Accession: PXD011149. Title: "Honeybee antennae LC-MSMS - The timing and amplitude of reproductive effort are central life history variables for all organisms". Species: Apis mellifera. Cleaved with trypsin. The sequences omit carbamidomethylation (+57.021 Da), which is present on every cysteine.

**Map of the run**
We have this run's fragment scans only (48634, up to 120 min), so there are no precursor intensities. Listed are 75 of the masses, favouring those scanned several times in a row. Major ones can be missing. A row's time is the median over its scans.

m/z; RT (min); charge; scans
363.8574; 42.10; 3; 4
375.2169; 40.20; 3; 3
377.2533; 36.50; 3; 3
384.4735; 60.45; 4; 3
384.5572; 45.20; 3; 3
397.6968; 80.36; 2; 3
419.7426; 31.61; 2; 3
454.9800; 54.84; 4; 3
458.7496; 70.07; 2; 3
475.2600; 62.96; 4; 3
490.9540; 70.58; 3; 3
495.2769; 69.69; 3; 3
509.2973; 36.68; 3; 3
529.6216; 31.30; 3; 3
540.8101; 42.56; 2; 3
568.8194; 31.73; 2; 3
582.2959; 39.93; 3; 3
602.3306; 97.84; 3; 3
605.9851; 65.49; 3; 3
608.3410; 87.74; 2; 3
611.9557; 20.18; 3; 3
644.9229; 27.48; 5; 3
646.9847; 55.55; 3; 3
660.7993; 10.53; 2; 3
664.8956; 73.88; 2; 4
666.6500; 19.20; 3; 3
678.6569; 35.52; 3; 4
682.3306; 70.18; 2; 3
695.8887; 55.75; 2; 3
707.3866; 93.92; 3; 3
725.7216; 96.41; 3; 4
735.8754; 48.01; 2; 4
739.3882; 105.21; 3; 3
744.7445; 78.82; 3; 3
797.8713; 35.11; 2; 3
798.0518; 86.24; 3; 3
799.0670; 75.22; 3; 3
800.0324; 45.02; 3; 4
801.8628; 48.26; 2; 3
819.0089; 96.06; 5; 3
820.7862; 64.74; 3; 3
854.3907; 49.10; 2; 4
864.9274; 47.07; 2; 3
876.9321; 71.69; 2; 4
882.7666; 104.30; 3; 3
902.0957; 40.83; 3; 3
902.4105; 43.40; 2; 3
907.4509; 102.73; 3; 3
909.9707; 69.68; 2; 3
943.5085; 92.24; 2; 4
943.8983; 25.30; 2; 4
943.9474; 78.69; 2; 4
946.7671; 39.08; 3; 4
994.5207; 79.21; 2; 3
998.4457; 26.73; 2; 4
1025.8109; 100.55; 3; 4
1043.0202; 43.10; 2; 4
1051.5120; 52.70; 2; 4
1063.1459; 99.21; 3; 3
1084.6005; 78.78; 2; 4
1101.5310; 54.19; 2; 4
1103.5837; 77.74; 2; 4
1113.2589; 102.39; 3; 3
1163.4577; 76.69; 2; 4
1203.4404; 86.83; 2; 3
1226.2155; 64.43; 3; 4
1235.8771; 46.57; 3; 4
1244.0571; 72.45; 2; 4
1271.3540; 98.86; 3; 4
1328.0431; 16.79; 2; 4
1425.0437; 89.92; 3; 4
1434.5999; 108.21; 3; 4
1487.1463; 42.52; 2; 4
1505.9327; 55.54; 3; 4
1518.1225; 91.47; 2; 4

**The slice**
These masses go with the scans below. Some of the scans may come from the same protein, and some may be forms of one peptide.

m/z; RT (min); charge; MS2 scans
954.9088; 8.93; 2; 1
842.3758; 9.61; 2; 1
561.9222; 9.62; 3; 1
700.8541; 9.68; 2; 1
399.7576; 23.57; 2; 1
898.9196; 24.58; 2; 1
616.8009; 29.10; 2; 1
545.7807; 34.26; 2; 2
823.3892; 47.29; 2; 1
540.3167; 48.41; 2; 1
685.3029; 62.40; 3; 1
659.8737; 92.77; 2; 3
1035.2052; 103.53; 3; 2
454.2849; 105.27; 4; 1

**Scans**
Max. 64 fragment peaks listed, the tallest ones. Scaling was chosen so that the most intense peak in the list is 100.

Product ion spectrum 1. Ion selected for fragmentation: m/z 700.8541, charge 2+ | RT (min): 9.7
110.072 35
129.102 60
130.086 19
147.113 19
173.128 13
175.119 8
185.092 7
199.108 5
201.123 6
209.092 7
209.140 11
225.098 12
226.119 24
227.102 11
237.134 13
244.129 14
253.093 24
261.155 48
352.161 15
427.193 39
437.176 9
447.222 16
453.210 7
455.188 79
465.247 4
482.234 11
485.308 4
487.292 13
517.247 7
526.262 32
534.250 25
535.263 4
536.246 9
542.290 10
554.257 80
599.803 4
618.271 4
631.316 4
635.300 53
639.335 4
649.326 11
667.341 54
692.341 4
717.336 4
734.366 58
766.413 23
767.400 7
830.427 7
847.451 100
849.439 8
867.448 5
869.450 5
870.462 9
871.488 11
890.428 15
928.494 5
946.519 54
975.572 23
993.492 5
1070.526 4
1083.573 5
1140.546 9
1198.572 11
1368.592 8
Peak assignments: 147.113 = y1 +K, 261.155 = y2 +N, 447.222 = y4 +GE, 534.250 = y5 +S, 635.300 = y6 +T, 734.366 = y7 +V, 847.451 = y8 +I, 946.519 = y9 +V, 1083.573 = y10 +H, 542.290 = y10(2+), 599.803 = y11(2+) +D, 455.188 = b4, 554.257 = b5 +V, 667.341 = b6 +I, 766.413 = b7 +V, 867.448 = b8 +T, 1140.546 = b11 +SGE, 129.102 = y1-18, 130.086 = y1-17, 244.129 = y2-17, 618.271 = y6-17, 717.336 = y7-17, 830.427 = y8-17, 465.247 = y9-17(2+), 185.092 = b2-18, 437.176 = b4-18, 536.246 = b5-18, 649.326 = b6-18, 849.439 = b8-18, 993.492 = b10-18, 427.193 = a4, 526.262 = a5, 692.341 = p-17(2+), 173.128 = internal VT-28, 201.123 = internal VT, 209.140 = internal HV-28, 225.098 = internal DH-28, 237.134 = internal HV, 253.093 = internal DH, 352.161 = internal DHV, 453.210 = internal TDHV, 110.072 = imm H
Sequence: TTDHVIVTSGENK (0.99)

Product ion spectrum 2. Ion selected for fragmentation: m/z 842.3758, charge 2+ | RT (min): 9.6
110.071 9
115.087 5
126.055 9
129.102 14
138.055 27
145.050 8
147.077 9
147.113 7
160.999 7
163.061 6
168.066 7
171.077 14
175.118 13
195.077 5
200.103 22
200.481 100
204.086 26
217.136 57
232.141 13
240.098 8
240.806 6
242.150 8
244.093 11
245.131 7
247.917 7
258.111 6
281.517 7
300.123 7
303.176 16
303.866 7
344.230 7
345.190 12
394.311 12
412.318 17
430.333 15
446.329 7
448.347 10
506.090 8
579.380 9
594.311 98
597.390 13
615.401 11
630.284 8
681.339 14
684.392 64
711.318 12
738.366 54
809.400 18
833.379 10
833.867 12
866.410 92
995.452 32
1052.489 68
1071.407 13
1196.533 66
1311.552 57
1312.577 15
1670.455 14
Peak assignments: 175.118 = y1 +R, 232.141 = y2 +G, 303.176 = y3 +A, 594.311 = y6 +PGH, 681.339 = y7 +S, 738.366 = y8 +G, 809.400 = y9 +A, 866.410 = y10 +G, 995.452 = y11 +E, 1052.489 = y12 +G, 1196.533 = y14 +GS, 1311.552 = y15 +D, 245.131 = b2 +ML, 711.318 = y16-18(2+), 217.136 = a2, 345.190 = a3, 833.379 = p-18(2+), 833.867 = p-17(2+), 242.150 = internal LQ, 244.093 = internal QD, 110.071 = imm H
Sequence: MLQDGSGEGAGSPGHAGR (0.99)

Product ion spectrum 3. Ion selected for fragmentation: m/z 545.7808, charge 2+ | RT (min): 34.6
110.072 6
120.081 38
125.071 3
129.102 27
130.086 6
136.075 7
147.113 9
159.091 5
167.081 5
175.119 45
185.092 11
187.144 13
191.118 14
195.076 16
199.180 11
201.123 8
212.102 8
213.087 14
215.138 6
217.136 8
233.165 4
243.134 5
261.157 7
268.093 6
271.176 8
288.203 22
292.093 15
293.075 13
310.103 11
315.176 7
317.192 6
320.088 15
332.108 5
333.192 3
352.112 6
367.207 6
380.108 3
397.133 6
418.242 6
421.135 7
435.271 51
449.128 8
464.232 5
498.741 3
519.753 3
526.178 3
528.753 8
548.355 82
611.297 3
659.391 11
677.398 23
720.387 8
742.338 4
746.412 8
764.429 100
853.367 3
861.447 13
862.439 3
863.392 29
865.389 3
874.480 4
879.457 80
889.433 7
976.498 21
Peak assignments: 175.119 = y1 +R, 288.203 = y2 +I, 435.271 = y3 +F, 548.355 = y4 +L, 677.398 = y5 +E, 764.429 = y6 +S, 879.457 = y7 +D, 212.102 = b2 +NP, 271.176 = y2-17, 418.242 = y3-17, 659.391 = y5-18, 746.412 = y6-18, 861.447 = y7-18, 195.076 = b2-17, 310.103 = b3-17, 397.133 = b4-17, 526.178 = b5-17, 185.092 = internal PD-28, 213.087 = internal PD, 215.138 = internal EL-28, 233.165 = internal LF-28, 243.134 = internal EL, 261.157 = internal LF, 332.108 = internal DSE, 120.081 = imm F
Sequence: NPDSELFIR (0.99)

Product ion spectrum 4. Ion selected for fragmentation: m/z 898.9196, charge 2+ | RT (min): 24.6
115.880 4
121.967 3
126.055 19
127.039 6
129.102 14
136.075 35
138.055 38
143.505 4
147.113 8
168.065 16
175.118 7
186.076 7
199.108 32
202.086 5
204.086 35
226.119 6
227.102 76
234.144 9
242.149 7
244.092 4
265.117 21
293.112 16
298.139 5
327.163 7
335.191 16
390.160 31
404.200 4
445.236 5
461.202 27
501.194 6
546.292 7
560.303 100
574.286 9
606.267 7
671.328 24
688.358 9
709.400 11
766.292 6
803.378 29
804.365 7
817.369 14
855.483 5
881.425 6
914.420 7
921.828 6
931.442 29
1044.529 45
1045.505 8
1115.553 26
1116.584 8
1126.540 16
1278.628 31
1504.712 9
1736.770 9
Peak assignments: 147.113 = y1 +K, 234.144 = y2 +S, 335.191 = y3 +T, 560.303 = y5 +PQ, 688.358 = y6 +Q, 803.378 = y7 +D, 931.442 = y8 +Q, 1044.529 = y9 +L, 1115.553 = y10 +A, 1278.628 = y11 +Y, 1504.712 = y13 +PE, 817.369 = y14(2+) +E, 293.112 = b2 +YE, 390.160 = b3 +P, 129.102 = y1-18, 445.236 = y4-18, 671.328 = y6-17, 914.420 = y8-17, 501.194 = b4-18, 265.117 = a2, 199.108 = internal EP-28, 226.119 = internal QP, 227.102 = internal EP, 242.149 = internal LQ, 244.092 = internal QD, 327.163 = internal PQT, 461.202 = internal PEYA, 574.286 = internal PEYAL, 136.075 = imm Y
Sequence: YEPEYALQDQPQTSK (0.99)

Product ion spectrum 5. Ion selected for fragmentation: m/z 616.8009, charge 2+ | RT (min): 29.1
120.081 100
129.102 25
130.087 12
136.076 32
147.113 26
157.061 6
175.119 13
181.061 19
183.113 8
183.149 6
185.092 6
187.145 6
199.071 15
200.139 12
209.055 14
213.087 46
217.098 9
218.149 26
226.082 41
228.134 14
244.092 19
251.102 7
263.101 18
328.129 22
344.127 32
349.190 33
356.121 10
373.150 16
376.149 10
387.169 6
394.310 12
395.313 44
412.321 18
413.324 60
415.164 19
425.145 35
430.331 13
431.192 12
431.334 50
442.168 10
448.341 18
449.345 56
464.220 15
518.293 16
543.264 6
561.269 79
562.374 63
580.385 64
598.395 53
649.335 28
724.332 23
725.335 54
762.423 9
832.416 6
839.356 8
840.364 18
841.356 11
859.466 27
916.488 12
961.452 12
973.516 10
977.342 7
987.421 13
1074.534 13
Peak assignments: 175.119 = y1 +R, 518.293 = y4 +TIE, 649.335 = y5 +M, 762.423 = y6 +L, 859.466 = y7 +P, 916.488 = y8 +G, 973.516 = y9 +G, 356.121 = b5-18
Sequence: GDSGGPLMTIER (0.90)
Looks chimeric with: ENFDYPDMAK [z=2] - 147.113 = y1, 218.149 = y2, 244.092 = b2, 349.190 = y3, 464.220 = y4, 561.269 = y5, 724.332 = y6, 839.356 = y7

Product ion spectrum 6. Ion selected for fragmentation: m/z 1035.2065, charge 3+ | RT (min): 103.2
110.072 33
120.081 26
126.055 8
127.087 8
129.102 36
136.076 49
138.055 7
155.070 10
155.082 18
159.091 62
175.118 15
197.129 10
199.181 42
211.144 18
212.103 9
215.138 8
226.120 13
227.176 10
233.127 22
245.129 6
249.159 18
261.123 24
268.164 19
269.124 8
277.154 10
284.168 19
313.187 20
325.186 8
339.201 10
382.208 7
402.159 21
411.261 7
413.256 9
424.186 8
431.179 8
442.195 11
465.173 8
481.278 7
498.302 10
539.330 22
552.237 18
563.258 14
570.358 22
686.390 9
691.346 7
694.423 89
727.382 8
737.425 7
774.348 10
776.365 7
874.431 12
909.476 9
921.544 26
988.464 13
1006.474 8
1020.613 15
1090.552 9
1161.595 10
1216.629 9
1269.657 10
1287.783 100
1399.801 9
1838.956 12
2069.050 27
Peak assignments: 284.168 = y2 +HK, 498.302 = y4 +TL, 694.423 = y6 +PV, 921.544 = y8 +NI, 1020.613 = y9 +V, 1287.783 = y12 +PGL, 227.176 = b2 +II, 413.256 = b3 +W, 691.346 = b5 +YD, 1006.474 = b8 +VDT, 129.102 = y1-18, 481.278 = y4-17, 339.201 = y6-17(2+), 988.464 = b8-18, 199.181 = a2, 127.087 = internal PG-28, 155.082 = internal PG, 197.129 = internal PV, 211.144 = internal IP, 215.138 = internal TL, 233.127 = internal PY-28, 261.123 = internal PY, 268.164 = internal PGL, 325.186 = internal NIP, 411.261 = internal IPVT, 424.186 = internal PYY, 431.179 = internal DVDT, 465.173 = internal WYD, 110.072 = imm H, 136.076 = imm Y, 159.091 = imm W
Sequence: IIWYDVDTMQPYYQPGLVNIPVTLHK (0.90)

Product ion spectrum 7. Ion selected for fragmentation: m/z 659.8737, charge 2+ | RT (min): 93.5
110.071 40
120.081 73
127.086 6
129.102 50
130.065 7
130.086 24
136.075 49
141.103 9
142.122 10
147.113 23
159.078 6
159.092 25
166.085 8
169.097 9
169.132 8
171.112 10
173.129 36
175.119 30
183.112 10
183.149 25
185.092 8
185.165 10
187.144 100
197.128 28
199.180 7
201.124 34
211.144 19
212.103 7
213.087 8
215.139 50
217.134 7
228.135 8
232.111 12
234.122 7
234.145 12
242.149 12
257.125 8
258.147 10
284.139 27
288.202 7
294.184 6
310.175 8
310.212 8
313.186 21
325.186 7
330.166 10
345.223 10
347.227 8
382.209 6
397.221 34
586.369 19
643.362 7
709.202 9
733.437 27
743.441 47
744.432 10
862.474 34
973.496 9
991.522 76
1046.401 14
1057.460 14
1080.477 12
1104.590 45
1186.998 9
Peak assignments: 147.113 = y1 +K, 234.145 = y2 +S, 347.227 = y3 +I, 743.441 = y6 +PWI, 1104.590 = y9 +DFV, 215.139 = b2 +TI, 330.166 = b3 +D, 129.102 = y1-18, 130.086 = y1-17, 197.128 = b2-18, 187.144 = a2, 397.221 = internal PWI, 120.081 = imm F, 159.092 = imm W
Sequence: TIDFVPWIISK (0.99)

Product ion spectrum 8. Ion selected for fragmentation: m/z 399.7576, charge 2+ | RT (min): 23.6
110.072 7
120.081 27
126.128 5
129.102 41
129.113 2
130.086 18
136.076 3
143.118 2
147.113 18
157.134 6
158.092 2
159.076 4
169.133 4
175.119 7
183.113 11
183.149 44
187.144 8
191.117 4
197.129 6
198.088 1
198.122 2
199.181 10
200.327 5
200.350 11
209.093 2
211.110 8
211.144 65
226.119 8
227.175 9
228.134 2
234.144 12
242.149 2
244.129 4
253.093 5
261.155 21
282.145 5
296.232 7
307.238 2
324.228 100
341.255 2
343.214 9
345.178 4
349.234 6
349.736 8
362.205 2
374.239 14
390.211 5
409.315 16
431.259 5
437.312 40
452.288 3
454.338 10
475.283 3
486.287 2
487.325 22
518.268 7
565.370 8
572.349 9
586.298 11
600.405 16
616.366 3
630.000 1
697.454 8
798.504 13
Peak assignments: 147.113 = y1 +K, 261.155 = y2 +N, 374.239 = y3 +I, 475.283 = y4 +T, 343.214 = y6(2+) +PL, 211.144 = b2 +LP, 324.228 = b3 +L, 129.102 = y1-18, 130.086 = y1-17, 244.129 = y2-17, 183.149 = a2, 296.232 = a3, 798.504 = p, 228.134 = internal IN
Sequence: LPLTINK (0.60); LIPLTNK (0.10); IIPLTNK (0.10)

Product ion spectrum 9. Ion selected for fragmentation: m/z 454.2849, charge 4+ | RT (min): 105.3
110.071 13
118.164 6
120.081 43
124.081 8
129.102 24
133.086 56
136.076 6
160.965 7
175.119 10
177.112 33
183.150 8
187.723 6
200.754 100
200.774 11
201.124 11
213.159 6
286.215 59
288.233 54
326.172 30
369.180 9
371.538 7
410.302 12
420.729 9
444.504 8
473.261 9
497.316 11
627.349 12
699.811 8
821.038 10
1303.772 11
Peak assignments: none made
Sequence: unknown

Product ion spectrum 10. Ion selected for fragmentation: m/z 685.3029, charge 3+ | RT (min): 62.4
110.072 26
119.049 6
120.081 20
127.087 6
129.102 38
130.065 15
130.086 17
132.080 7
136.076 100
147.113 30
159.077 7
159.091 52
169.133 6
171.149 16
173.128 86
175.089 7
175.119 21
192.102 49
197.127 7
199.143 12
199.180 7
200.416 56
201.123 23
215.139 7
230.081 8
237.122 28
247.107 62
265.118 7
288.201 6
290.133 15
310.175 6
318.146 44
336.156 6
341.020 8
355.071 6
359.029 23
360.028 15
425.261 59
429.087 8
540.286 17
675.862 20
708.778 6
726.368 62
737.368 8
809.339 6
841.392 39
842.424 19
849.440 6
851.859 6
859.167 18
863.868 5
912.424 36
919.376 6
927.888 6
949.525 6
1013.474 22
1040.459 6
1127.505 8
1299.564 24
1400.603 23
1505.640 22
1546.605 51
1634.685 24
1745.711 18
Peak assignments: 175.119 = y1 +R, 288.201 = y2 +L, 425.261 = y3 +H, 540.286 = y4 +D, 726.368 = y5 +W, 841.392 = y6 +D, 912.424 = y7 +A, 1013.474 = y8 +T, 1127.505 = y9 +N, 1299.564 = y11 +GD, 1400.603 = y12 +T, 265.118 = b2 +YT, 336.156 = b3 +A, 247.107 = b2-18, 318.146 = b3-18, 237.122 = a2, 159.077 = internal TG, 110.072 = imm H, 136.076 = imm Y, 159.091 = imm W
Sequence: YTAMWTGDNTADWDHLR at M+1 (0.99)

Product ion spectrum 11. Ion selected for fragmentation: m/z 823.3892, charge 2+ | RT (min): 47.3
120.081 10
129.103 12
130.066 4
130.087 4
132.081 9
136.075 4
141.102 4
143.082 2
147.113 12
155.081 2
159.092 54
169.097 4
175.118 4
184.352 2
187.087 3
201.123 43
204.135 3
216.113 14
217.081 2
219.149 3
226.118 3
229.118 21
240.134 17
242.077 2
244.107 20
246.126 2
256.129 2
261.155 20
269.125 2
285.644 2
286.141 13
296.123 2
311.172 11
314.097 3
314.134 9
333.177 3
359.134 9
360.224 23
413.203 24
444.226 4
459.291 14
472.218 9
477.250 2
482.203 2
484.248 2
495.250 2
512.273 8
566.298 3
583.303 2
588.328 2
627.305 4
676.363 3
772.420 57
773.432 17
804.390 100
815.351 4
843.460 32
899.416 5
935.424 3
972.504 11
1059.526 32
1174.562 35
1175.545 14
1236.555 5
Peak assignments: 147.113 = y1 +K, 261.155 = y2 +N, 360.224 = y3 +V, 459.291 = y4 +V, 588.328 = y5 +E, 772.420 = y7 +PS, 843.460 = y8 +A, 972.504 = y9 +E, 1059.526 = y10 +S, 1174.562 = y11 +D, 229.118 = b2 +DL, 286.141 = b3 +G, 472.218 = b4 +W, 129.103 = y1-18, 130.087 = y1-17, 201.123 = a2, 444.226 = a4, 141.102 = internal AP-28, 169.097 = internal AP, 216.113 = internal GW-28, 217.081 = internal SE, 244.107 = internal GW, 256.129 = internal APS, 296.123 = internal PSE-18, 314.134 = internal PSE, 359.134 = internal GWD, 413.203 = internal PSEV, 512.273 = internal PSEVV, 159.092 = imm W
Sequence: DLGWDSEAPSEVVNK (0.99)

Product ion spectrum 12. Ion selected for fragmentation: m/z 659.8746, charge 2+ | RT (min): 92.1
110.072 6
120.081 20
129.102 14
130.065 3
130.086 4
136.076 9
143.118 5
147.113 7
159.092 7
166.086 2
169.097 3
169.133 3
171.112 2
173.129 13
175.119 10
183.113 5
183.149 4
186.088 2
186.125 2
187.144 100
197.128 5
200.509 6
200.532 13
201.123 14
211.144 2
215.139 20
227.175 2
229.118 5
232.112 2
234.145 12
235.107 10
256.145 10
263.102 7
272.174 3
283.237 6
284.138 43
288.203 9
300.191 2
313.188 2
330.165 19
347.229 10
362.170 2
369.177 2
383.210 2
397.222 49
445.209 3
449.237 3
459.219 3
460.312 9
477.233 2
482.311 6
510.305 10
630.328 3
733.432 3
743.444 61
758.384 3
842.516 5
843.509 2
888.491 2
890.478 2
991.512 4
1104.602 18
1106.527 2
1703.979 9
The same precursor as scan 7. The peaks in common include that scan's b2, b3, y1, y2, y3, y6 and y9.
Peak assignments: 147.113 = y1 +K, 234.145 = y2 +S, 347.229 = y3 +I, 460.312 = y4 +I, 743.444 = y6 +PW, 842.516 = y7 +V, 1104.602 = y9 +DF, 215.139 = b2 +TI, 330.165 = b3 +D, 477.233 = b4 +F, 129.102 = y1-18, 130.086 = y1-17, 197.128 = b2-18, 459.219 = b4-18, 187.144 = a2, 449.237 = a4, 173.129 = internal IS-28, 183.113 = internal IS-18, 201.123 = internal IS, 227.175 = internal II, 229.118 = internal ID, 235.107 = internal DF-28, 256.145 = internal PW-28, 263.102 = internal DF, 284.138 = internal PW, 362.170 = internal DFV, 383.210 = internal VPW, 397.222 = internal PWI, 510.305 = internal PWII, 120.081 = imm F, 159.092 = imm W
Sequence: TIDFVPWIISK (0.99)

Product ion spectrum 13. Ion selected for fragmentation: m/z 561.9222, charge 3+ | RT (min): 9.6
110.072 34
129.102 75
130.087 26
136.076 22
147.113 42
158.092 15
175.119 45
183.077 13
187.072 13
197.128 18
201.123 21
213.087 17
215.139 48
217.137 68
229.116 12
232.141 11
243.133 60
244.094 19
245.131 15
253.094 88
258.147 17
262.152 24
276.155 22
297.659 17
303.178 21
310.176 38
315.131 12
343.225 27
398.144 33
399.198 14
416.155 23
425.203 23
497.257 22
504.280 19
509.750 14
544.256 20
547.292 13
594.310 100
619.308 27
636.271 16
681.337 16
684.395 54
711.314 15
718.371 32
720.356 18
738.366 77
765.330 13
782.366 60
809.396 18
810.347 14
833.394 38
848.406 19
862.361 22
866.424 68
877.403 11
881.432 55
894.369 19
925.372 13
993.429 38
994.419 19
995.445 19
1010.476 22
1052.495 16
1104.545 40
Same neutral mass as scan 2, in a different charge state and at about the same time. Shared peaks include scan 2's y2, y3, y6, y7, y8, y9, y10 and y12.
Peak assignments: 175.119 = y1 +R, 232.141 = y2 +G, 303.178 = y3 +A, 497.257 = y5 +GH, 594.310 = y6 +P, 297.659 = y6(2+), 681.337 = y7 +S, 738.366 = y8 +G, 809.396 = y9 +A, 866.424 = y10 +G, 1052.495 = y12 +GE, 245.131 = b2 +ML, 158.092 = y1-17, 720.356 = y8-18, 848.406 = y10-18, 425.203 = y10-17(2+), 711.314 = y16-18(2+), 217.137 = a2, 244.094 = internal GEG, 315.131 = internal GEGA, 110.072 = imm H
Sequence: MLQDGSGEGAGSPGHAGR (0.99)

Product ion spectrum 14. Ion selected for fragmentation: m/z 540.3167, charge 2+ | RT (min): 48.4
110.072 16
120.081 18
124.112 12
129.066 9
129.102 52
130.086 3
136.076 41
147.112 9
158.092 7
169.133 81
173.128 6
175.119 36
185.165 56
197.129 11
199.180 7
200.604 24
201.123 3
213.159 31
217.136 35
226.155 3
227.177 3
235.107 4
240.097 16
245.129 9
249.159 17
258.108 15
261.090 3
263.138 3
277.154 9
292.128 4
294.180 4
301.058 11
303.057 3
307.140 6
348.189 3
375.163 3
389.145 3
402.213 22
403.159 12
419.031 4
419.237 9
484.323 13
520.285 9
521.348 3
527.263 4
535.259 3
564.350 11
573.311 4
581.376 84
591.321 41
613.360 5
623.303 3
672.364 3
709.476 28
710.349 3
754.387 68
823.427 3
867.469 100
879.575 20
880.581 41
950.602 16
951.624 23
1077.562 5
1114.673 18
Peak assignments: 175.119 = y1 +R, 419.237 = y3 +PF, 520.285 = y4 +T, 591.321 = y5 +A, 754.387 = y6 +Y, 867.469 = y7 +L, 213.159 = b2 +VI, 158.092 = y1-17, 402.213 = y3-17, 573.311 = y5-18, 185.165 = a2, 348.189 = internal LYA, 120.081 = imm F, 136.076 = imm Y
Sequence: VILYATPFR (0.99)

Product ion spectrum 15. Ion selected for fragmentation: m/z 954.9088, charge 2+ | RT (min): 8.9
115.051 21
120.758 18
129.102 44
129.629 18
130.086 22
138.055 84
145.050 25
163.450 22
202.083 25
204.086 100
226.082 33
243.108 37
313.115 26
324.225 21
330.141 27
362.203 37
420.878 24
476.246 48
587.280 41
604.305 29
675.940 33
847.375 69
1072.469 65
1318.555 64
Peak assignments: 362.203 = y3 +TNK, 476.246 = y4 +N, 604.305 = y5 +Q, 1318.555 = y11, 202.083 = b2 +SN, 330.141 = b3 +Q, 129.102 = y1-18, 130.086 = y1-17, 587.280 = y5-17, 1072.469 = y9-17, 313.115 = b3-17, 243.108 = internal NQ
Sequence: SNQNFNDQNNEQNTNK (0.90)

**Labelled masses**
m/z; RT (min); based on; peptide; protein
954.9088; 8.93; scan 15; SNQNFNDQNNEQNTNK; Uncharacterized protein LOC726286 (A0A7M7L6X9)
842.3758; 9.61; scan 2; MLQDGSGEGAGSPGHAGR; J domain-containing protein isoform X1 (A0A7M7L974)
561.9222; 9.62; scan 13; MLQDGSGEGAGSPGHAGR; J domain-containing protein isoform X1 (A0A7M7L974)
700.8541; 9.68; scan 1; TTDHVIVTSGENK; Glucosidase II subunit alpha (A0A7M7IXJ7)
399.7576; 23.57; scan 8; LPLTINK (uncertain); -
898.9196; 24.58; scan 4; YEPEYALQDQPQTSK; Glucosidase II subunit alpha (A0A7M7IXJ7)
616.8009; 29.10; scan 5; GDSGGPLMTIER; Uncharacterized protein LOC726286 (A0A7M7L6X9)
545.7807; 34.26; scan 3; NPDSELFIR; Glucosidase II subunit alpha (A0A7M7IXJ7)
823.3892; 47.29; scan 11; DLGWDSEAPSEVVNK; J domain-containing protein isoform X1 (A0A7M7L974)
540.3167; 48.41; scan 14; VILYATPFR; Glucosidase II subunit alpha (A0A7M7IXJ7)
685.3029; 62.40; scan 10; YTAMWTGDNTADWDHLR at M+1; Glucosidase II subunit alpha (A0A7M7IXJ7)
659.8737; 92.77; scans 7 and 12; TIDFVPWIISK; Uncharacterized protein LOC726286 (A0A7M7L6X9)
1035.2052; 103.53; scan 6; IIWYDVDTMQPYYQPGLVNIPVTLHK; Glucosidase II subunit alpha (A0A7M7IXJ7)
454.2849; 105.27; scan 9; unknown; -

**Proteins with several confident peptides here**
- Scans 1, 3, 4, 6, 10 and 14: 6 peptides of Glucosidase II subunit alpha (551205, A0A7M7IXJ7). These scans cover residues 111-125, 132-153, 598-614, 641-649 and 762-787 of its 933 residues.
- Scans 2, 11 and 13: 2 peptides of J domain-containing protein isoform X1 (LOC408863, A0A7M7L974). These scans cover residues 114-131 and 156-170 of its 176 residues.
- Scans 5, 7, 12 and 15: 3 peptides of Uncharacterized protein LOC726286 (LOC726286, A0A7M7L6X9). These scans cover residues 101-116, 346-357 and 390-400 of its 808 residues.